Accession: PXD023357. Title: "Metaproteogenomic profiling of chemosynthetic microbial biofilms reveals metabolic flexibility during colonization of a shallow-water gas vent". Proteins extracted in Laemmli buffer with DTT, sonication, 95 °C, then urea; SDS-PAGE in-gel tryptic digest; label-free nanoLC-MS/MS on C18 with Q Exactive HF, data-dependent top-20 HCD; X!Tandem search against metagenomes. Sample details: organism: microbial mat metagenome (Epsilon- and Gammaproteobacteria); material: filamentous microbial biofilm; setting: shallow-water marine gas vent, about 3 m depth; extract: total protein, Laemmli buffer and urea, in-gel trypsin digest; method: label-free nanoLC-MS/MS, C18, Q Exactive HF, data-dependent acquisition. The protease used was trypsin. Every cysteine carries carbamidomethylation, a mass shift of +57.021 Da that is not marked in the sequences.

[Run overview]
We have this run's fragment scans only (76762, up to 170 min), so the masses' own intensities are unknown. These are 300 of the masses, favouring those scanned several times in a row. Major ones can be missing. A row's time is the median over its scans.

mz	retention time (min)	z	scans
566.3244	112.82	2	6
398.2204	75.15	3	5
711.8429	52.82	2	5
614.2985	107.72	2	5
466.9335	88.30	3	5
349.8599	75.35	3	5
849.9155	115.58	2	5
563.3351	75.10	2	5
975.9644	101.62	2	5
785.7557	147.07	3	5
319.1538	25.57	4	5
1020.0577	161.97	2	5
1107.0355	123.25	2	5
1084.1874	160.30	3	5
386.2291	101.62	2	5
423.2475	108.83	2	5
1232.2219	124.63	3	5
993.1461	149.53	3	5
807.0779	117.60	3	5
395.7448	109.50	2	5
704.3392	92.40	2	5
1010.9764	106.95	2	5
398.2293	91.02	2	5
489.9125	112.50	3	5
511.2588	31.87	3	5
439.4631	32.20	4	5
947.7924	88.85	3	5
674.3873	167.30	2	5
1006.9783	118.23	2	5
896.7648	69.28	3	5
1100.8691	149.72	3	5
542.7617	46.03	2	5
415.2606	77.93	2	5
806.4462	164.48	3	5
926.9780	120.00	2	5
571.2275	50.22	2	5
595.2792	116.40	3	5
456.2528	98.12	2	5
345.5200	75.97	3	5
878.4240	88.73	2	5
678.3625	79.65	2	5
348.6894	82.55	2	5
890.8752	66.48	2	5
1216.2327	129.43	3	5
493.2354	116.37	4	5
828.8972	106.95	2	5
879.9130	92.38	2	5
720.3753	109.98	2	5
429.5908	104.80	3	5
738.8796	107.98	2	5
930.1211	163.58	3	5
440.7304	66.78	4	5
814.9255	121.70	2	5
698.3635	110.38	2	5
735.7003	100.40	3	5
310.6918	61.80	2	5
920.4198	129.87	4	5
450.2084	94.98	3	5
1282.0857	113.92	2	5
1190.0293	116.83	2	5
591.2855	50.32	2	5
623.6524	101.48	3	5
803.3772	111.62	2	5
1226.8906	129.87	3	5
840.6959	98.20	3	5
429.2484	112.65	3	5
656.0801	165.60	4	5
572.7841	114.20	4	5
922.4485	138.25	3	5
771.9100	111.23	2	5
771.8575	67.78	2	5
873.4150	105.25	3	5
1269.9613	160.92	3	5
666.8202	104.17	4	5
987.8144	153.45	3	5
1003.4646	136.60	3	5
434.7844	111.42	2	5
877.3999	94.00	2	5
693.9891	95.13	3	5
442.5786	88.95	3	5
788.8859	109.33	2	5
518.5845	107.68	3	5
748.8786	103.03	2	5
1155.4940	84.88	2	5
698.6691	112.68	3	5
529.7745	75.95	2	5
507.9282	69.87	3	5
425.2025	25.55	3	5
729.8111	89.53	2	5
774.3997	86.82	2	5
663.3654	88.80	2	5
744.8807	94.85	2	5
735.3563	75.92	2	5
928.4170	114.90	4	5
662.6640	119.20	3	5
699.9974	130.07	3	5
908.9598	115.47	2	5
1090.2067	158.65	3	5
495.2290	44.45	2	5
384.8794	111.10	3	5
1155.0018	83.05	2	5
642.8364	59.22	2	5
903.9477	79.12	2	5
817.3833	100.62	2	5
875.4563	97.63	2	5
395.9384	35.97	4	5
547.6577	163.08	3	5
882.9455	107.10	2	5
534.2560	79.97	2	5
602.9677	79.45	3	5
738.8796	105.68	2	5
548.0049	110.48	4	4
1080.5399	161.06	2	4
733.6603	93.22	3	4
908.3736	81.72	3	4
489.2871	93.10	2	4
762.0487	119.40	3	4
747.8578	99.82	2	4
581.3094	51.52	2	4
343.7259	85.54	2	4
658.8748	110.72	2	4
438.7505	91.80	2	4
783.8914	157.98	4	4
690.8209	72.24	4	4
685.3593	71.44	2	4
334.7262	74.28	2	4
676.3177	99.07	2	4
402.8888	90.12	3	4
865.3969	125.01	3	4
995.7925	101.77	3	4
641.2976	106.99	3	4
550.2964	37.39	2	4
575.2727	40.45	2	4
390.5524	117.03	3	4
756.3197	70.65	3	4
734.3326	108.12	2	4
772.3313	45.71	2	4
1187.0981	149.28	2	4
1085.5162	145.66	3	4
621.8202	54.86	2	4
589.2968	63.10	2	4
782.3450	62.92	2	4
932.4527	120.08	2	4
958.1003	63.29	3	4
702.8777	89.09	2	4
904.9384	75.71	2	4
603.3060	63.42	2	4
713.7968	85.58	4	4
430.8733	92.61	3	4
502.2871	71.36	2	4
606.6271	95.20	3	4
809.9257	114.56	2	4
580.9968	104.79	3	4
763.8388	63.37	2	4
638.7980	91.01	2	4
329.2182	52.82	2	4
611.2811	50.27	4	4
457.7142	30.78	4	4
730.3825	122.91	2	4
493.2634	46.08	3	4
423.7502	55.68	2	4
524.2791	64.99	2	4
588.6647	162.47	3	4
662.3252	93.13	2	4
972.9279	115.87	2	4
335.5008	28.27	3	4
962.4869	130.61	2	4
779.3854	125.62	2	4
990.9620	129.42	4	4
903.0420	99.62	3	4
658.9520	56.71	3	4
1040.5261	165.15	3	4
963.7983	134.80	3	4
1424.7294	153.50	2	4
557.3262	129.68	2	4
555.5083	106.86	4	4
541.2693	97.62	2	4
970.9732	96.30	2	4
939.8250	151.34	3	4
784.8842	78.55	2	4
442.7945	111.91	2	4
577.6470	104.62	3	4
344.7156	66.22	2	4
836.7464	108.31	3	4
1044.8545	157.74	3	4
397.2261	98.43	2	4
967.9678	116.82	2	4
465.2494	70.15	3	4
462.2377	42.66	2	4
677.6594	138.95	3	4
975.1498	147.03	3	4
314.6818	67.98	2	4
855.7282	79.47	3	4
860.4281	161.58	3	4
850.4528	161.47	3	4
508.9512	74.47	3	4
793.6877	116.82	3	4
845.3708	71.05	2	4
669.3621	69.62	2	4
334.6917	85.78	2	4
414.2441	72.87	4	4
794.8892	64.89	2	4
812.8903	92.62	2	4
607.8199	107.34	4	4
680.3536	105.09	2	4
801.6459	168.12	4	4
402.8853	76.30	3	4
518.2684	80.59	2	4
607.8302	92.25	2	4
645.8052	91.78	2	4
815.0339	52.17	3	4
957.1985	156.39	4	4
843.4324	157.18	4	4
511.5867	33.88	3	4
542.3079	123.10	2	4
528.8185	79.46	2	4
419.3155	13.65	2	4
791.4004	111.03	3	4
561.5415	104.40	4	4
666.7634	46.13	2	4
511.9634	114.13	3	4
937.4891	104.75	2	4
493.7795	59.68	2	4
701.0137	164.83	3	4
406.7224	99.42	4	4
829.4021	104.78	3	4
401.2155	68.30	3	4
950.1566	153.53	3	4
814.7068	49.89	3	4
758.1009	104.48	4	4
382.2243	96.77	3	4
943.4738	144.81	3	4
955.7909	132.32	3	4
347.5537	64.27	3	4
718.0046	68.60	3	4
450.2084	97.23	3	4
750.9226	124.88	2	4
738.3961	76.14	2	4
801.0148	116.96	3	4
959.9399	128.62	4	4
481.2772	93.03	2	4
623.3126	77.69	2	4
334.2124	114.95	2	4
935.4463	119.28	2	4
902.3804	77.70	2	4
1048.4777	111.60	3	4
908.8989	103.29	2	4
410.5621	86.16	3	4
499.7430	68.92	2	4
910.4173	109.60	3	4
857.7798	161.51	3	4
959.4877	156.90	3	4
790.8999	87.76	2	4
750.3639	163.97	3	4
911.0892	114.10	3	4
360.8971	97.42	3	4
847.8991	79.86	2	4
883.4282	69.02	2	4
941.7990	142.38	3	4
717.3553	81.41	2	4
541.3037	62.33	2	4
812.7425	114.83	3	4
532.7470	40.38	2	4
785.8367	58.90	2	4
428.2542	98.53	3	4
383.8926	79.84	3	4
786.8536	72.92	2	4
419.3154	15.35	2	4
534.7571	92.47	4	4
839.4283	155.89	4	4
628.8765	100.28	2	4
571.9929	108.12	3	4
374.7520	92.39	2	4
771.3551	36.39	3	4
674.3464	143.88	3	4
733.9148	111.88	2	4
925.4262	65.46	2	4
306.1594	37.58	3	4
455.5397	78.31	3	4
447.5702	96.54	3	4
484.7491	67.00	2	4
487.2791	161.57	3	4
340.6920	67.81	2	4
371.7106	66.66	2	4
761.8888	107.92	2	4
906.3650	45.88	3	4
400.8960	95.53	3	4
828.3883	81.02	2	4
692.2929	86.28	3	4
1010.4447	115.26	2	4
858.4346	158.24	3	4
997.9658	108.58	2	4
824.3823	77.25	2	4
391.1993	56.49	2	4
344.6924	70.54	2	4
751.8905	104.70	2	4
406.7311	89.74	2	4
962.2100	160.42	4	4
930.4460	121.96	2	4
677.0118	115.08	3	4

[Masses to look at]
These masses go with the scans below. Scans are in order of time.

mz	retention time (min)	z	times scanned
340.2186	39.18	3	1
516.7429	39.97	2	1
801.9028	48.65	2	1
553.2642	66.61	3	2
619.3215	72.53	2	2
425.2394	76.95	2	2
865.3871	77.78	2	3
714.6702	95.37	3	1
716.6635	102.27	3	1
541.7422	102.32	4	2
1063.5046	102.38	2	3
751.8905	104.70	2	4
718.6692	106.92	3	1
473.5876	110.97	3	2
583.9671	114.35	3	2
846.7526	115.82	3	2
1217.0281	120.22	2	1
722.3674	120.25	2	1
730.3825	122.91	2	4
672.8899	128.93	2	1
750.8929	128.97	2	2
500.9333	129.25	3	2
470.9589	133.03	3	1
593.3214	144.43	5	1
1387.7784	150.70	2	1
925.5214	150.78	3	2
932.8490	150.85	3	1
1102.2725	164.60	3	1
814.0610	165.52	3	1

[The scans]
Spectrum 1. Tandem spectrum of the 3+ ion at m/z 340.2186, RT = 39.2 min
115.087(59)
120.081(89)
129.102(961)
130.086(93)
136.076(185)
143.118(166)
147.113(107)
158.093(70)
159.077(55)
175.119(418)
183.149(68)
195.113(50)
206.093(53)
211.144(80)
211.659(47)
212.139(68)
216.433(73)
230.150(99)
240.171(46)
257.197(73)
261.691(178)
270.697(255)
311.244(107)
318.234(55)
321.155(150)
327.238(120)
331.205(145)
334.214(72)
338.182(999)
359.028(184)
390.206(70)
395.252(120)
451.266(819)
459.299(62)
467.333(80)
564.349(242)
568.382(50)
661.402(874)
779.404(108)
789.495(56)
Annotated peaks: Imm-Y (136.076), y1-NH3 (158.093), y1 (175.119), int(PL-CO) (183.149), int(PL) (211.144), b2-H2O (212.139), b2 (230.150), int(KK) (257.197), y2-NH3 (321.155), y5²⁺ (331.205), precursor-H2O³⁺ (334.214), y2 (338.182), y6²⁺ (395.252), y3 (451.266), y7²⁺ (459.299), int(KKPL) (467.333), y4 (564.349), b5 (568.382), y5 (661.402), y6 (789.495)
Assignment: TKKPLIYR
Conf.: firm

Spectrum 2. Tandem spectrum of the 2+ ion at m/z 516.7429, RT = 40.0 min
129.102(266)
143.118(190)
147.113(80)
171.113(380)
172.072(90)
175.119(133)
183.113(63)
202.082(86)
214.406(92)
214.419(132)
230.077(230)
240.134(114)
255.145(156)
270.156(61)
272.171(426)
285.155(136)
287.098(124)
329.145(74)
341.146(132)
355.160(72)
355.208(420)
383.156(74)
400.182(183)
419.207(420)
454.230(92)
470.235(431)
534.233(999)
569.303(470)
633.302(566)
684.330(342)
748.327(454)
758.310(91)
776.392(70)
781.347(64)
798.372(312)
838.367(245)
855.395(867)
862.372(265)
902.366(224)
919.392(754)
Annotated peaks: a2 (143.118), b2 (171.113), int(GN) (172.072), y1 (175.119), int(ND-CO) (202.082), int(ND) (230.077), y2-NH3 (255.145), y2 (272.171), b3 (285.155), int(GND) (287.098), int(NDV) (329.145), y3-CH4SO (355.208), b4-NH3 (383.156), b4 (400.182), y3 (419.207), y4-CH4SO (470.235), y4 (534.233), y5-CH4SO (569.303), y5 (633.302), y6-CH4SO (684.330), y6 (748.327), y7-CH4SO (798.372), y8-CH4SO (855.395), y7 (862.372), y8-NH3 (902.366), y8 (919.392)
Assignment: LGNDVDM[+15.9949]PR
Conf.: firm

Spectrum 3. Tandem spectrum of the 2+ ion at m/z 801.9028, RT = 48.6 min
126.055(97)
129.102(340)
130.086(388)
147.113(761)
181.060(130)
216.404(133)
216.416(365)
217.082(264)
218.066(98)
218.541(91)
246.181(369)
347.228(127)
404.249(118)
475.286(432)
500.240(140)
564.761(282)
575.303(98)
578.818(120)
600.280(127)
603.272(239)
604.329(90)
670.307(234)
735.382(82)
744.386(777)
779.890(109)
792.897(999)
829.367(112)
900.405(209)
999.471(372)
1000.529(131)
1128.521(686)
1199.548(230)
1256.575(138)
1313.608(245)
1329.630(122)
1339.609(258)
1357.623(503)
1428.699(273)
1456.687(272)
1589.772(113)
Annotated peaks: y1-H2O (129.102), y1-NH3 (130.086), y1 (147.113), b2 (217.082), y2 (246.181), y3 (347.228), y4 (404.249), y5 (475.286), b10²⁺ (564.761), y11²⁺ (578.818), b11²⁺ (600.280), b5 (603.272), b13-H2O²⁺ (670.307), y14-H2O²⁺ (735.382), y14²⁺ (744.386), precursor-H2O²⁺ (792.897), b7 (829.367), b8 (900.405), y10 (1000.529), b10 (1128.521), b11 (1199.548), b12 (1256.575), a13 (1329.630), b13-H2O (1339.609), b13 (1357.623), a14 (1428.699), b14 (1456.687)
Assignment: DTTERPEALN[+0.9840]AGTVK
Conf.: firm

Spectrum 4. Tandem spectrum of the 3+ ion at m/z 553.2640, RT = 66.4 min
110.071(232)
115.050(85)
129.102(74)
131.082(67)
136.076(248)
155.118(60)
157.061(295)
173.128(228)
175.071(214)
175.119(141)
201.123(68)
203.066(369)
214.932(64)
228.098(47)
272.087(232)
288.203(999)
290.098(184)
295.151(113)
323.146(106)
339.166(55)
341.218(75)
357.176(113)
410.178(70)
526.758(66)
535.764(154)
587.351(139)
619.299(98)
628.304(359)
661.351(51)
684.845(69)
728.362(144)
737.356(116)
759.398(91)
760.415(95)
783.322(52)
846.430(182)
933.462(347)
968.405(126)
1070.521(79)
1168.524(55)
Annotated peaks: nothing assigned
Assignment: not identified

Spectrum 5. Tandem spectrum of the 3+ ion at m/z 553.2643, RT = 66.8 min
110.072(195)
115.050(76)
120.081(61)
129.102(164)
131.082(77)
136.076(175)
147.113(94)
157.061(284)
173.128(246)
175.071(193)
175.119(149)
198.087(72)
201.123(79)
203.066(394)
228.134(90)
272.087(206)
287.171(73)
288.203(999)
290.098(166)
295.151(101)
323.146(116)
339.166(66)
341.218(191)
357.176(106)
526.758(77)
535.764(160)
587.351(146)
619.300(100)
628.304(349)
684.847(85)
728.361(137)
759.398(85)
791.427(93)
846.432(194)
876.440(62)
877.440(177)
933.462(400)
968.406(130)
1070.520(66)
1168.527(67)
Annotated peaks: nothing assigned
Assignment: no reliable match

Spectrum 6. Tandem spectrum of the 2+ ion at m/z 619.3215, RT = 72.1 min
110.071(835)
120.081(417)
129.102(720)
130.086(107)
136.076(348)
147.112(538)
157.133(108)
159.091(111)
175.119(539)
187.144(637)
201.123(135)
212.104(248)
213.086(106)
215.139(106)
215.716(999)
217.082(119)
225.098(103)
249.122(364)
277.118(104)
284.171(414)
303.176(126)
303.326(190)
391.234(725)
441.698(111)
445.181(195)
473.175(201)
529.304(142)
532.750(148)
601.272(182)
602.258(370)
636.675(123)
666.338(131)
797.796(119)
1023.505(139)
Annotated peaks: nothing assigned
Assignment: unknown

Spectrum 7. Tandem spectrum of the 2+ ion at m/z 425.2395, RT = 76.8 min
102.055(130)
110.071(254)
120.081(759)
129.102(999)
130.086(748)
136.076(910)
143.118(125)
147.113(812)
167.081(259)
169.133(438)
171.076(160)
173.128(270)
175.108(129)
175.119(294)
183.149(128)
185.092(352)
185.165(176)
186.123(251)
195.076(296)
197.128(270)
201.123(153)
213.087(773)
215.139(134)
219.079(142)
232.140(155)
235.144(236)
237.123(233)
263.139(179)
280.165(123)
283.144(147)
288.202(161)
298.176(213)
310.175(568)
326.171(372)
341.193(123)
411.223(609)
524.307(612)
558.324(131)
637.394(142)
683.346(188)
Annotated peaks: Imm-E (102.055), y1-H2O (129.102), y1-NH3 (130.086), Imm-Y (136.076), y1 (147.113), a2 (185.092), b2-H2O (195.076), int(IT-H2O) (197.128), b2 (213.087), int(IT) (215.139), a3 (298.176), y2 (310.175), b3 (326.171), y3 (411.223), y4 (524.307), y5 (637.394)
Assignment: [+26.0157]-EGLITYK
Conf.: good

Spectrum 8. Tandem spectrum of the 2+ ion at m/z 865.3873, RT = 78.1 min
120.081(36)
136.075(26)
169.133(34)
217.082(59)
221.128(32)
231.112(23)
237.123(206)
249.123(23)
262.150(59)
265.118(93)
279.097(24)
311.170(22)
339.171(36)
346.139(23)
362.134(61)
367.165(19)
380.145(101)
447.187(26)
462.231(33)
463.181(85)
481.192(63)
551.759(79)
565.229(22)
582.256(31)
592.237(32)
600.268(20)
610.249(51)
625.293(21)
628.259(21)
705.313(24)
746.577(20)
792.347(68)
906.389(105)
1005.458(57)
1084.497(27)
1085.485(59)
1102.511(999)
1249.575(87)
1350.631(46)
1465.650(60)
Annotated peaks: nothing assigned
Assignment: unassigned

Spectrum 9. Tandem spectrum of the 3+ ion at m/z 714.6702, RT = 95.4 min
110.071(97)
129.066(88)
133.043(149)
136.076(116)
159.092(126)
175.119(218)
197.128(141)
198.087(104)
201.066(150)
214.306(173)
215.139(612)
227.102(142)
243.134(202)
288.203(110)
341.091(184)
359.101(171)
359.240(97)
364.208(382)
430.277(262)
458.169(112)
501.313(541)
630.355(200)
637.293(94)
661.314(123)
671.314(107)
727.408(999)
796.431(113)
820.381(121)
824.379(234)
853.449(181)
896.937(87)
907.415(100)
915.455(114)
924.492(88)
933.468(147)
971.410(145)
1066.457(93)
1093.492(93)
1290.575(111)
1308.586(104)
Annotated peaks: nothing assigned
Assignment: unidentified

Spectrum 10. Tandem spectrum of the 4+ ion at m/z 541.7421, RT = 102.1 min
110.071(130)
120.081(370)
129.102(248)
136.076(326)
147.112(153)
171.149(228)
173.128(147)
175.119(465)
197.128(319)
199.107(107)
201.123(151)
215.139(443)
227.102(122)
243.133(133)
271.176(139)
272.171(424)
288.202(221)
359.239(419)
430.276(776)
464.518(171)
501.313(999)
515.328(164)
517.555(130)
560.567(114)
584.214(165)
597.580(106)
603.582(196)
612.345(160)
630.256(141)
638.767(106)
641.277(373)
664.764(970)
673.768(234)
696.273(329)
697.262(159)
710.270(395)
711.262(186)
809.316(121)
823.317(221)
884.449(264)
Annotated peaks: Imm-H (110.071), int(SL-CO) (173.128), y1 (175.119), int(PE-CO) (199.107), int(SL) (201.123), a2 (215.139), int(PE) (227.102), b2 (243.133), y2-NH3 (271.176), y2 (288.202), y3 (359.239), y4 (430.276), y5 (501.313), y15³⁺ (560.567), y16³⁺ (603.582), y6-H2O (612.345), b11-H2O²⁺ (630.256), y17³⁺ (641.277), b12-H2O²⁺ (710.270), b14-H2O²⁺ (823.317)
Assignment: EILEEHSLCAGCPEAAALR with a calcium ion in place of two protons (+37.947 Da) (unlocalised)
Conf.: tentative

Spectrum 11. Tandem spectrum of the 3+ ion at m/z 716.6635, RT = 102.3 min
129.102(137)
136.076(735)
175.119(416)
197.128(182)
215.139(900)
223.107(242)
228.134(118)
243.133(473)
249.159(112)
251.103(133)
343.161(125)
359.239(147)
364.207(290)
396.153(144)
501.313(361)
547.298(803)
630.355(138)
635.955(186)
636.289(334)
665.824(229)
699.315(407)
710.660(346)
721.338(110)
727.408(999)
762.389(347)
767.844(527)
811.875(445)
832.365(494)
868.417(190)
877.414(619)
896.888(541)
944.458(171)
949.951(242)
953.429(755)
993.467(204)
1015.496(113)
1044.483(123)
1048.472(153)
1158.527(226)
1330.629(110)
Annotated peaks: nothing assigned
Assignment: no confident match

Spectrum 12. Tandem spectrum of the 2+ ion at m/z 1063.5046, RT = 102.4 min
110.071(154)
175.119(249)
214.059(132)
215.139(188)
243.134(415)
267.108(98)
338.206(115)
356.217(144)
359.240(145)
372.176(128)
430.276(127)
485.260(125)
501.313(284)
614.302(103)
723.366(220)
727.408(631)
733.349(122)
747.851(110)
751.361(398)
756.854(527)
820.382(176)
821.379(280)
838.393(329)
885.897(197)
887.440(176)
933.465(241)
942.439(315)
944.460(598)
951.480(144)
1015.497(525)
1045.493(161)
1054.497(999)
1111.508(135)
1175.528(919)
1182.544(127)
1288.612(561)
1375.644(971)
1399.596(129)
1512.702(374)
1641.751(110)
Annotated peaks: Imm-H (110.071), y1 (175.119), a2 (215.139), b2 (243.134), int(EH) (267.108), b3-H2O (338.206), b3 (356.217), y3 (359.240), int(LEE) (372.176), y4 (430.276), b4 (485.260), y5 (501.313), b5 (614.302), a6 (723.366), y7 (727.408), b6-H2O (733.349), y14-H2O²⁺ (747.851), b6 (751.361), y14²⁺ (756.854), b7-H2O (820.382), y15²⁺ (821.379), b7 (838.393), y16²⁺ (885.897), y8 (887.440), b8-H2O (933.465), y17²⁺ (942.439), y9 (944.460), b8 (951.480), y10 (1015.497), precursor-H2O²⁺ (1054.497), b9 (1111.508), y11 (1175.528), b10 (1182.544), y12 (1288.612), y13 (1375.644), b12 (1399.596), y14 (1512.702), y15 (1641.751)
Assignment: EILEEHSLCAGCPEAAALR
Conf.: good
Not ruled out: ELLEEHSLCAGCPEAAALR, speculative

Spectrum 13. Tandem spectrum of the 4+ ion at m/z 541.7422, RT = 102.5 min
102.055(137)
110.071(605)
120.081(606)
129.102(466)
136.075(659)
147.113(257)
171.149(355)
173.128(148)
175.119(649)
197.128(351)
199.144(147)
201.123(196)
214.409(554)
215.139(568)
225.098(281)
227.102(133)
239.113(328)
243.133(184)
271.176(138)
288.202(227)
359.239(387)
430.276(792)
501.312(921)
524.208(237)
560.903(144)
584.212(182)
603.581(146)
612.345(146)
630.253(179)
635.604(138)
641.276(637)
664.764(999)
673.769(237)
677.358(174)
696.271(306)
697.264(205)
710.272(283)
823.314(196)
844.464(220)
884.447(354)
Annotated peaks: a1 (102.055), Imm-H (110.071), int(SL-CO) (173.128), y1 (175.119), int(SL) (201.123), a2 (215.139), int(HS) (225.098), int(PE) (227.102), b2 (243.133), y2-NH3 (271.176), y2 (288.202), y3 (359.239), y4 (430.276), y5 (501.312), y16³⁺ (603.581), y6-H2O (612.345), b11-H2O²⁺ (630.253), y17³⁺ (641.276), b12-H2O²⁺ (710.272), b14-H2O²⁺ (823.314)
Assignment: EILEEHSLCAGCPEAAALR plus a calcium ion in place of two protons (+37.947 Da), site not determined
Conf.: tentative

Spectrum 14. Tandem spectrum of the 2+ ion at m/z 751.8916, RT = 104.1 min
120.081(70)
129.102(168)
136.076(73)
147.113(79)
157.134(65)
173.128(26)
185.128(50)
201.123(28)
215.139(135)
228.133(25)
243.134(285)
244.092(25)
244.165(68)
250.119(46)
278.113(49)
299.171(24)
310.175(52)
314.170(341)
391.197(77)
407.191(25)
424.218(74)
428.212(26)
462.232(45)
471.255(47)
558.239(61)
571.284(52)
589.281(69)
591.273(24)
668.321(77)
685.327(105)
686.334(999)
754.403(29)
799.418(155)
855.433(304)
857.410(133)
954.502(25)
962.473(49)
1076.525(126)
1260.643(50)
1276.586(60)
Annotated peaks: y1-H2O (129.102), Imm-Y (136.076), y1 (147.113), int(AI-CO) (157.134), int(AI) (185.128), a2 (215.139), int(IN) (228.133), b2 (243.134), int(NY-CO) (250.119), int(NY) (278.113), int(AIN) (299.171), b3 (314.170), int(INY) (391.197), int(EAIN) (428.212), int(AINY) (462.232), int(YLPP) (471.255), y5 (589.281), y6-H2O (668.321), y6 (686.334), y7 (799.418), y8 (962.473), y9 (1076.525), y11 (1260.643)
Assignment: IEAINYLPPEESK
Conf.: firm

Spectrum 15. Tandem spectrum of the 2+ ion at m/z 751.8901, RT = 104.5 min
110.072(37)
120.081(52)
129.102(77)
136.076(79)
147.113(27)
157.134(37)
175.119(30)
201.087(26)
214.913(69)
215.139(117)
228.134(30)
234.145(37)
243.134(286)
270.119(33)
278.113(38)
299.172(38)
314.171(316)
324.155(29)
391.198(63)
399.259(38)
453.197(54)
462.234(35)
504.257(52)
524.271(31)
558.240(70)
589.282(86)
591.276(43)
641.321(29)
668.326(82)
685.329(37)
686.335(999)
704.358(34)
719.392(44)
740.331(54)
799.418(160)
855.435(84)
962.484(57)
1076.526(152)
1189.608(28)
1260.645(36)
The same precursor as scan 14 and at about the same time. Recurring here: scan 14's b3, y1, y5, y6, y7, y8, y9 and y11.
Annotated peaks: y1-H2O (129.102), Imm-Y (136.076), y1 (147.113), int(EA) (201.087), a2 (215.139), int(IN) (228.134), y2 (234.145), b2 (243.134), int(NY) (278.113), int(AIN) (299.172), b3 (314.171), int(PPE) (324.155), int(INY) (391.198), int(PPEE) (453.197), int(AINY) (462.234), b5-NH3 (524.271), y5 (589.282), y6-H2O (668.326), y6 (686.335), b6 (704.358), y7 (799.418), y8 (962.484), y9 (1076.526), y10 (1189.608), y11 (1260.645)
Assignment: IEAINYLPPEESK
Conf.: firm

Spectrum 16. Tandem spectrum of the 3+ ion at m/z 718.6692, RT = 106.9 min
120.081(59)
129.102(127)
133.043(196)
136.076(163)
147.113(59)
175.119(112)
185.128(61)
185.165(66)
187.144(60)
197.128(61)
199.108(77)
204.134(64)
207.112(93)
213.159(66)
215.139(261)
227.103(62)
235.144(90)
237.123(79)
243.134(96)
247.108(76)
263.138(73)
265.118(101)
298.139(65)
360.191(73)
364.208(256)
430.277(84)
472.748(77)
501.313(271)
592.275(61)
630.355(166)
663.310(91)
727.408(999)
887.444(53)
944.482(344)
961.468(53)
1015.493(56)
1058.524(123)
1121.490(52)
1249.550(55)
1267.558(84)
Annotated peaks: Imm-C(cam) (133.043), y1 (175.119), int(AL) (185.128), int(PE-CO) (199.108), a2 (215.139), int(PE) (227.103), b2 (243.134), int(PEA) (298.139), y7²⁺ (364.208), y4 (430.277), y5 (501.313), y6 (630.355), y7 (727.408), y8 (887.444), b8-H2O (961.468), y10 (1015.493), b9-H2O (1121.490), b11-H2O (1249.550), b11 (1267.558)
Assignment: EILEEHS[+27.9949]LCAGCPEAAALR
Conf.: speculative

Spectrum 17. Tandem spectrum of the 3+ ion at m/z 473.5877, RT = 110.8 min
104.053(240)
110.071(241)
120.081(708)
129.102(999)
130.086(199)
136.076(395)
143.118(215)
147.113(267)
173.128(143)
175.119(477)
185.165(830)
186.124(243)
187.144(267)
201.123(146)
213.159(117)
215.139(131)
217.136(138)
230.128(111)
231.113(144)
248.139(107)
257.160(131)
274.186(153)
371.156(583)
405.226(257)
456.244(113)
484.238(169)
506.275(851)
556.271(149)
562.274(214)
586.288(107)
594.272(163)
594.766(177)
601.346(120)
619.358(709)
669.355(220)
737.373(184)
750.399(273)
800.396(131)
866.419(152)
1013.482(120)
Annotated peaks: nothing assigned
Assignment: unidentified

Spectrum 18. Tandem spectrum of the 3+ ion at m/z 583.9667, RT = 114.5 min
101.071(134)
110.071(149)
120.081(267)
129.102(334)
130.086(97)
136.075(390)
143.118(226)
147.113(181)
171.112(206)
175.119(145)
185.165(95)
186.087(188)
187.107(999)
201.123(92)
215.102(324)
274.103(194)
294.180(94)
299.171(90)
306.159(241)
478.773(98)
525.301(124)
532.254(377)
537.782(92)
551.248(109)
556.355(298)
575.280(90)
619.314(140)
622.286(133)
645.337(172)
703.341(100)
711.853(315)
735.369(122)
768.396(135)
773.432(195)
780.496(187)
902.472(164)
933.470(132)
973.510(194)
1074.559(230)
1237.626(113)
Annotated peaks: Imm-Q (101.071), Imm-Y (136.075), int(IG-CO) (143.118), int(IG) (171.112), y1 (175.119), int(GQ) (186.087), a2 (187.107), b2 (215.102), int(IGQ) (299.171), y2 (306.159), y4 (532.254), y9²⁺ (537.782), y10²⁺ (619.314), y5 (645.337), y12-NH3²⁺ (703.341), y12²⁺ (711.853), y13²⁺ (768.396), y6 (773.432), y7 (902.472), y8 (973.510), y9 (1074.559), y10 (1237.626)
Assignment: DVIGQYTAEKLPEMR
Conf.: firm

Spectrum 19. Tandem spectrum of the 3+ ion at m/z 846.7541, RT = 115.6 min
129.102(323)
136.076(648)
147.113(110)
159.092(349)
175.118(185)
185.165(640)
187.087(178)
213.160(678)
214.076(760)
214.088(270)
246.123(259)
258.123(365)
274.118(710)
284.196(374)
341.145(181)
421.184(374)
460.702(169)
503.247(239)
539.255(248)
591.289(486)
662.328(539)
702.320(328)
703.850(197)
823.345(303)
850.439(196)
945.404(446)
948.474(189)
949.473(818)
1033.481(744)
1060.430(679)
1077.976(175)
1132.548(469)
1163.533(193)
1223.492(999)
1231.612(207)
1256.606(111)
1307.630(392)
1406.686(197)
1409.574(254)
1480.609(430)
Annotated peaks: nothing assigned
Assignment: unassigned
Seems to contain ions of: LVAWYDNEYGYSGR, 2+, precursor 846.89. Ions: y1 (175.118), b2 (213.160), b3 (284.196), y5 (539.255), y6 (702.320), y8 (945.404), y9 (1060.430), y10 (1223.492), y11 (1409.574), y12 (1480.609)

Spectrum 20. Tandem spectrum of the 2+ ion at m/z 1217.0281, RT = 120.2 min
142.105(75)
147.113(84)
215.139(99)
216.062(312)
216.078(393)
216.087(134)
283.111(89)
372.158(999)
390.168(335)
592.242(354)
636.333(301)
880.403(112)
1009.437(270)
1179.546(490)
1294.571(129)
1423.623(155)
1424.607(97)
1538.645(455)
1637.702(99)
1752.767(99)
Annotated peaks: y1 (147.113), a2 (215.139), b3-H2O (372.158), b3 (390.168), b5-H2O (592.242), y5 (636.333), y7 (880.403), b9 (1009.437), y10 (1179.546), y11 (1294.571), y13 (1538.645), y14 (1637.702)
Assignment: EIM[+15.9949]YGANVDEDGLEEDNEFVK isolated at M+1
Conf.: firm

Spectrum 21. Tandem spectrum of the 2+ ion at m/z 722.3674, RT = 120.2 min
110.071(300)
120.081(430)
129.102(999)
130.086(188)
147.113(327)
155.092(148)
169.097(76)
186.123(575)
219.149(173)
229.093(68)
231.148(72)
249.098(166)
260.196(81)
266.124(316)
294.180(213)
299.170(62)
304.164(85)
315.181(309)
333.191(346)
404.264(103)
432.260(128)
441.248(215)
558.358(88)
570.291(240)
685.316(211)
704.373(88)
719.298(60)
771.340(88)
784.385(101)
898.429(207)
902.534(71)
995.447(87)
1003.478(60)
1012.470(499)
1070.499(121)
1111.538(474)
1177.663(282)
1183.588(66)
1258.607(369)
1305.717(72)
Annotated peaks: Imm-F (120.081), y1-H2O (129.102), y1-NH3 (130.086), y1 (147.113), b2-NH3 (169.097), b2 (186.123), int(NN) (229.093), y2 (294.180), b3-H2O (315.181), b3 (333.191), a4 (404.264), b4 (432.260), y3 (441.248), y4 (570.291), y5 (685.316), y6 (784.385), y7 (898.429), y8-NH3 (995.447), b9 (1003.478), y8 (1012.470), y9 (1111.538), y10 (1258.607)
Assignment: GKFVNNVDEFFK
Conf.: firm

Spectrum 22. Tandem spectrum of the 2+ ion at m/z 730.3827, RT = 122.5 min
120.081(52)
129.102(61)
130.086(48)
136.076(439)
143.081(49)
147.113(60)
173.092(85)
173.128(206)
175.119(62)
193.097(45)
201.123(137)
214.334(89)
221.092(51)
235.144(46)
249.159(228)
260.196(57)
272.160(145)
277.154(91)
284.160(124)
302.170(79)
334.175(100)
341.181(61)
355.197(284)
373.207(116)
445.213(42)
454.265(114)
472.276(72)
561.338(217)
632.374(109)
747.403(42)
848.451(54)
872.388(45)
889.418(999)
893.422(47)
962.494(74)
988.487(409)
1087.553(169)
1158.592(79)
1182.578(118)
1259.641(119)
Annotated peaks: Imm-Y (136.076), int(TA) (173.092), a2 (173.128), y1 (175.119), int(YG-CO) (193.097), b2 (201.123), int(YG) (221.092), int(TAV) (272.160), b3-H2O (284.160), b3 (302.170), b4-H2O (355.197), b4 (373.207), y7²⁺ (445.213), b5-H2O (454.265), b5 (472.276), y7-NH3 (872.388), y7 (889.418), y8 (988.487), y9 (1087.553), y10 (1158.592), y11 (1259.641)
Assignment: SITAVVPYYGYAR
Conf.: firm

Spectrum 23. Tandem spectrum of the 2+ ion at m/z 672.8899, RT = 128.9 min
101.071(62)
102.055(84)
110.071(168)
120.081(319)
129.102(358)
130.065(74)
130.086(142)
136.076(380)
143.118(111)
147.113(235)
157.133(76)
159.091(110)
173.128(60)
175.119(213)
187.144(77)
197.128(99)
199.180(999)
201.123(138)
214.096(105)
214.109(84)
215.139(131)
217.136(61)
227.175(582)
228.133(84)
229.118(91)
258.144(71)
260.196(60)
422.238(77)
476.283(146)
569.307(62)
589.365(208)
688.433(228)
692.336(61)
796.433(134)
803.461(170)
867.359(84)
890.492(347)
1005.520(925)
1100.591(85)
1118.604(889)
Annotated peaks: int(IS-CO) (173.128), y1 (175.119), int(IT-CO) (187.144), int(IT-H2O) (197.128), a2 (199.180), int(IS) (201.123), int(IT) (215.139), b2 (227.175), int(LN[+0.9840]) (229.118), y4 (476.283), y5 (589.365), y6 (688.433), y7 (803.461), y8 (890.492), y9 (1005.520), y10-H2O (1100.591), y10 (1118.604)
Assignment: IILN[+0.9840]SDVISITR
Conf.: firm

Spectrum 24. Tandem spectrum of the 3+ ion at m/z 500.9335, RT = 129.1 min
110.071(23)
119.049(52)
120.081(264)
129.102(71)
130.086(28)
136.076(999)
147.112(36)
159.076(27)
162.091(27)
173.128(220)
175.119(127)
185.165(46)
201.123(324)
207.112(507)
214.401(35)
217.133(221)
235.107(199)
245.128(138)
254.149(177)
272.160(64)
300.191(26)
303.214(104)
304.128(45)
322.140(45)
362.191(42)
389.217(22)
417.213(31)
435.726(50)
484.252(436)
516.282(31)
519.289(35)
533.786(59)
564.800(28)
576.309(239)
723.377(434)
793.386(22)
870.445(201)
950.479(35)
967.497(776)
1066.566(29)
Annotated peaks: Imm-F (120.081), Imm-Y (136.076), int(AS) (159.076), int(SL-CO) (173.128), y1 (175.119), int(SL) (201.123), a2 (207.112), int(PF-CO) (217.133), b2 (235.107), int(PF) (245.128), int(ASL-H2O) (254.149), int(ASL) (272.160), int(SLV) (300.191), y2 (303.214), b3-H2O (304.128), b3 (322.140), y6²⁺ (362.191), b4-H2O (417.213), y7²⁺ (435.726), y8²⁺ (484.252), b5-H2O (516.282), y4 (519.289), y9²⁺ (533.786), y5 (576.309), y6 (723.377), y7 (870.445), y8-NH3 (950.479), y8 (967.497), y9 (1066.566)
Assignment: YASLVPFFGSEKR
Conf.: firm

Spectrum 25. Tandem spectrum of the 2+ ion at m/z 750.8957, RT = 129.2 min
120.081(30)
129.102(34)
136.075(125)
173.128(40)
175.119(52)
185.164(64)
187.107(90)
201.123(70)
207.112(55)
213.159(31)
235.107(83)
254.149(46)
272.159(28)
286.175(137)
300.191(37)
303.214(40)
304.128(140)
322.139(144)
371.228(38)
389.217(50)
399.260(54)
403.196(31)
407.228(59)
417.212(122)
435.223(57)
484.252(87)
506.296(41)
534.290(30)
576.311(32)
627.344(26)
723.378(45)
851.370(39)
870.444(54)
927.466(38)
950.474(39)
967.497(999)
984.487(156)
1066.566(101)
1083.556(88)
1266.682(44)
The same neutral mass as scan 24, in a different charge state and at about the same time. Recurring here: that scan's y1, y2, y5, y6, y7, y8, y8²⁺ and y9.
Annotated peaks: Imm-F (120.081), Imm-Y (136.075), int(SL-CO) (173.128), y1 (175.119), int(LV-CO) (185.164), int(SL) (201.123), a2 (207.112), int(LV) (213.159), b2 (235.107), int(ASL-H2O) (254.149), int(ASL) (272.159), int(SLV) (300.191), y2 (303.214), b3-H2O (304.128), b3 (322.139), int(ASLV) (371.228), a4 (407.228), b4-H2O (417.212), b4 (435.223), y8²⁺ (484.252), a5 (506.296), b5 (534.290), y5 (576.311), y6 (723.378), y7 (870.444), y8-NH3 (950.474), y8 (967.497), y9 (1066.566), y11 (1266.682)
Assignment: YASLVPFFGSEKR
Conf.: firm

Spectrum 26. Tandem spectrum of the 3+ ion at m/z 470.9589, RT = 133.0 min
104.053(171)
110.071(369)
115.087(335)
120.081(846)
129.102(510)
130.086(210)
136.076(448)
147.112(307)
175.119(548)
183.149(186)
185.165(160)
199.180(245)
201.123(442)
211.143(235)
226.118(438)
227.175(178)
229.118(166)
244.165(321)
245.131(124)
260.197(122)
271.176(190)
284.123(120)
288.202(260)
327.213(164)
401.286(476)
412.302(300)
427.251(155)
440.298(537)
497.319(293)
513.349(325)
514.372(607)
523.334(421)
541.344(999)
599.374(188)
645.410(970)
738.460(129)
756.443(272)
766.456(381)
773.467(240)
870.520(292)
Annotated peaks: Imm-M (104.053), y1 (175.119), int(LI-CO) (199.180), int(PQ) (226.118), int(LI) (227.175), int(ML) (245.131), b5²⁺ (271.176), y2 (288.202), b3 (327.213), y3 (401.286), a4 (412.302), y7-NH3²⁺ (427.251), b4 (440.298), a5 (513.349), y4 (514.372), b5-H2O (523.334), b5 (541.344), y5 (645.410), a7 (738.460), y6-NH3 (756.443), b7 (766.456), y6 (773.467), y7 (870.520)
Assignment: RIGITPQMLILR
Conf.: firm

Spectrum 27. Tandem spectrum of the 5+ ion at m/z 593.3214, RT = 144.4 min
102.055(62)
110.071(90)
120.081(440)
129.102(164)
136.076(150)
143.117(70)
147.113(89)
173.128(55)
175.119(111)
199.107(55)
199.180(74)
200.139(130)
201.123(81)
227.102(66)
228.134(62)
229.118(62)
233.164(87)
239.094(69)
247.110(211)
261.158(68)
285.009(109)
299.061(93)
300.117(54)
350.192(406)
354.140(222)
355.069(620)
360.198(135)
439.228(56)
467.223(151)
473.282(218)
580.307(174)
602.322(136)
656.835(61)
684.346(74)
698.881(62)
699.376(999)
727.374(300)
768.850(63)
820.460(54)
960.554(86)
Annotated peaks: Imm-E (102.055), Imm-H (110.071), Imm-F (120.081), int(IS-CO) (173.128), y1 (175.119), int(PE-CO) (199.107), int(IS) (201.123), int(PE) (227.102), int(DL) (229.118), int(LF-CO) (233.164), int(LF) (261.158), int(PSD) (300.117), y6²⁺ (350.192), b3 (354.140), y3 (360.198), a4 (439.228), b4 (467.223), y4 (473.282), b5 (580.307), y5 (602.322), y6 (699.376), b6 (727.374)
Assignment: TDHILFISAGAFHLSKPSDLIPELQGR
Conf.: fair
Not ruled out: TDHILFITSGAFHVAKPSDLIPELQGR, speculative

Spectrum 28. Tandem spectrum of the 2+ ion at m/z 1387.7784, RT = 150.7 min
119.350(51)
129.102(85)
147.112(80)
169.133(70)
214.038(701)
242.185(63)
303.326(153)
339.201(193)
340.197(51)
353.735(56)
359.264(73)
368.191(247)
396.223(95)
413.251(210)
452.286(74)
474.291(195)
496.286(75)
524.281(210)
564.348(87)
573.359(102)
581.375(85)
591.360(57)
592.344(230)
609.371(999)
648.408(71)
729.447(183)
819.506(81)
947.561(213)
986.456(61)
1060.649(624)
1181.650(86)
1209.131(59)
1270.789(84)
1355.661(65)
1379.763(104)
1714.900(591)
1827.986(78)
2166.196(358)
Annotated peaks: y1-H2O (129.102), y1 (147.112), b2 (242.185), int(PIQ) (339.201), y3 (359.264), int(GNPV) (368.191), b4-NH3 (396.223), b4 (413.251), int(PIQL) (452.286), y4 (474.291), y5 (573.359), a6 (581.375), b6-H2O (591.360), b6-NH3 (592.344), b6 (609.371), int(PVPIQL) (648.408), y7 (729.447), b8 (819.506), b9 (947.561), b10 (1060.649), y22²⁺ (1181.650), b12 (1270.789), y16 (1714.900), y17 (1827.986), y20 (2166.196)
Assignment: LKGNPVPIQLPIGAEENFQGVVDLVK
Conf.: good

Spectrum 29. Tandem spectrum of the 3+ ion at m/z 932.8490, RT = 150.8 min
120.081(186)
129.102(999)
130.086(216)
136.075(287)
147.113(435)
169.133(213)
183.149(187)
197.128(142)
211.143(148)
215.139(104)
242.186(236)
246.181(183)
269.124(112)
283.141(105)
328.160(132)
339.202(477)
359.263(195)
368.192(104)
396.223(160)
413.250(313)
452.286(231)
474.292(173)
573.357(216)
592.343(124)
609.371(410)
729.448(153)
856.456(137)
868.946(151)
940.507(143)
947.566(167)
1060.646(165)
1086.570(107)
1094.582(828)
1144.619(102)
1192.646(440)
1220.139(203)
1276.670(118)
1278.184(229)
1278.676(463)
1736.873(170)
Annotated peaks: Imm-F (120.081), y1-H2O (129.102), y1-NH3 (130.086), y1 (147.113), int(PV-CO) (169.133), int(PI-CO) (183.149), int(PV) (197.128), int(PI) (211.143), b2 (242.186), y2 (246.181), int(GNP) (269.124), int(PIQ) (339.202), y3 (359.263), int(GNPV) (368.192), b4-NH3 (396.223), b4 (413.250), int(PIQL) (452.286), y4 (474.292), y5 (573.357), b6-NH3 (592.343), b6 (609.371), y7 (729.448), y16²⁺ (868.946), b9 (947.566), b10 (1060.646), y20²⁺ (1094.582), y22²⁺ (1192.646), y24²⁺ (1278.184), y24²⁺ isotope (1278.676), y16 (1736.873)
Assignment: LKGNPVPIQLPIGAEENFQGVVDLVK, carrying a sodium ion in place of a proton (+21.982 Da) at an undetermined site
Conf.: tentative

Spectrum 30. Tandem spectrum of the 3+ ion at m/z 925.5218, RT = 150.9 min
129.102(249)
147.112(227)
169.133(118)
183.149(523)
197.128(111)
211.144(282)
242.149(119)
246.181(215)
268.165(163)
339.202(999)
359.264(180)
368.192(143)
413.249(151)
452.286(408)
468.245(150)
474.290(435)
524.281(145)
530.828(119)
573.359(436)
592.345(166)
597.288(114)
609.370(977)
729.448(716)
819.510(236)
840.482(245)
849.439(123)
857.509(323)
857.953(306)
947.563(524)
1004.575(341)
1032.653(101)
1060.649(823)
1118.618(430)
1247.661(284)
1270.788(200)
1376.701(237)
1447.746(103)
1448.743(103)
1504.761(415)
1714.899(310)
Same neutral mass as scan 28, at another charge and at about the same time. The peaks in common include scan 28's b10, b12, y1, y3, y4, y5, y7 and y16.
Annotated peaks: y1-H2O (129.102), y1 (147.112), int(PV-CO) (169.133), int(PI-CO) (183.149), int(PV) (197.128), int(PI) (211.144), int(IQ) (242.149), y2 (246.181), int(PIG) (268.165), int(PIQ) (339.202), y3 (359.264), int(GNPV) (368.192), b4 (413.249), int(PIQL) (452.286), int(PIGAE) (468.245), y4 (474.290), b10²⁺ (530.828), y5 (573.359), b6-NH3 (592.345), int(PIGAEE) (597.288), b6 (609.370), y7 (729.448), b8 (819.510), y8-NH3 (840.482), y16-NH3²⁺ (849.439), y8 (857.509), y16²⁺ (857.953), b9 (947.563), y9 (1004.575), a10 (1032.653), b10 (1060.649), y10 (1118.618), y11 (1247.661), b12 (1270.788), y12 (1376.701), y13 (1447.746), y13 isotope (1448.743), y14 (1504.761), y16 (1714.899)
Assignment: LKGNPVPIQLPIGAEENFQGVVDLVK
Conf.: firm

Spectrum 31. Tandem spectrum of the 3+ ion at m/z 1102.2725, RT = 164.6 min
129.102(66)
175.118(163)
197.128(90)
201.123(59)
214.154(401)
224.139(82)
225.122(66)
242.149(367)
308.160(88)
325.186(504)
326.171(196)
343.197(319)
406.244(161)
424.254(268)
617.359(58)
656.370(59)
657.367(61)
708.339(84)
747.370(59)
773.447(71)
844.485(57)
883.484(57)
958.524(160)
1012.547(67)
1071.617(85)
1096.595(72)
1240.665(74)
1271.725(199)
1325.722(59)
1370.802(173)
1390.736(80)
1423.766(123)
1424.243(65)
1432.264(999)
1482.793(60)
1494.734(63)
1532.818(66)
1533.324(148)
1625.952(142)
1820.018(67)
Annotated peaks: nothing assigned
Assignment: no confident match

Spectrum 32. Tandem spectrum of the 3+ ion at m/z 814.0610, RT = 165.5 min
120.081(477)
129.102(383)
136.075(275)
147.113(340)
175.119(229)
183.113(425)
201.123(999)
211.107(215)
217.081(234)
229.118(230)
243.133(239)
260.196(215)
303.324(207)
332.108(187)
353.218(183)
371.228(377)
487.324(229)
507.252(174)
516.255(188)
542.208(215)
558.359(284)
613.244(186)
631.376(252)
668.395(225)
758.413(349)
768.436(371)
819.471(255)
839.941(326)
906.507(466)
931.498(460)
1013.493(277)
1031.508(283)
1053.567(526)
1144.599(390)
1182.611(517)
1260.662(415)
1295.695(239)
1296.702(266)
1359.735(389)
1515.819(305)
Annotated peaks: Imm-Y (136.075), y1 (175.119), a2 (201.123), b2-H2O (211.107), b2 (229.118), int(DTD) (332.108), b5-H2O (542.208), b6-H2O (613.244), y13²⁺ (758.413), y14²⁺ (839.941), y11 (1359.735), y13 (1515.819)
Assignment: EVDTDAMYGVIDTLYHTVLER
Conf.: good

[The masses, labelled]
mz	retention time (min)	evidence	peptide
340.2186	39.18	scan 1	TKKPLIYR
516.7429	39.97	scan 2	LGNDVDM[+15.9949]PR
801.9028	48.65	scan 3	DTTERPEALN[+0.9840]AGTVK
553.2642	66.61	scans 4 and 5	not assigned
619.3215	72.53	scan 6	not assigned
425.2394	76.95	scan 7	[+26.0157]-EGLITYK
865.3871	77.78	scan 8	not assigned
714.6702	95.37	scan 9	not assigned
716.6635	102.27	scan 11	not assigned
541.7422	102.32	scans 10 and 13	EILEEHSLCAGCPEAAALR, carrying a calcium ion in place of two protons (+37.947 Da) at an undetermined site (only a guess)
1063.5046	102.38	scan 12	EILEEHSLCAGCPEAAALR
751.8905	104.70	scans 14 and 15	IEAINYLPPEESK
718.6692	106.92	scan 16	EILEEHS[+27.9949]LCAGCPEAAALR (only a guess)
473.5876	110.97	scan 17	not assigned
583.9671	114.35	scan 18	DVIGQYTAEKLPEMR
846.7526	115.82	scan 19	not assigned
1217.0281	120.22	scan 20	EIM[+15.9949]YGANVDEDGLEEDNEFVK isolated at M+1
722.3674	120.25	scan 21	GKFVNNVDEFFK
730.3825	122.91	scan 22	SITAVVPYYGYAR
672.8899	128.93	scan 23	IILN[+0.9840]SDVISITR
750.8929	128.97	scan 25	YASLVPFFGSEKR
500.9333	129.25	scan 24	YASLVPFFGSEKR
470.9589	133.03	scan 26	RIGITPQMLILR
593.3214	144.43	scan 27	TDHILFISAGAFHLSKPSDLIPELQGR (uncertain)
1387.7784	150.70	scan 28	LKGNPVPIQLPIGAEENFQGVVDLVK
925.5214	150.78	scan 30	LKGNPVPIQLPIGAEENFQGVVDLVK
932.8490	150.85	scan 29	LKGNPVPIQLPIGAEENFQGVVDLVK with a sodium ion in place of a proton (+21.982 Da); the site is not settled (only a guess)
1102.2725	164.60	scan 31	not assigned
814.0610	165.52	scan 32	EVDTDAMYGVIDTLYHTVLER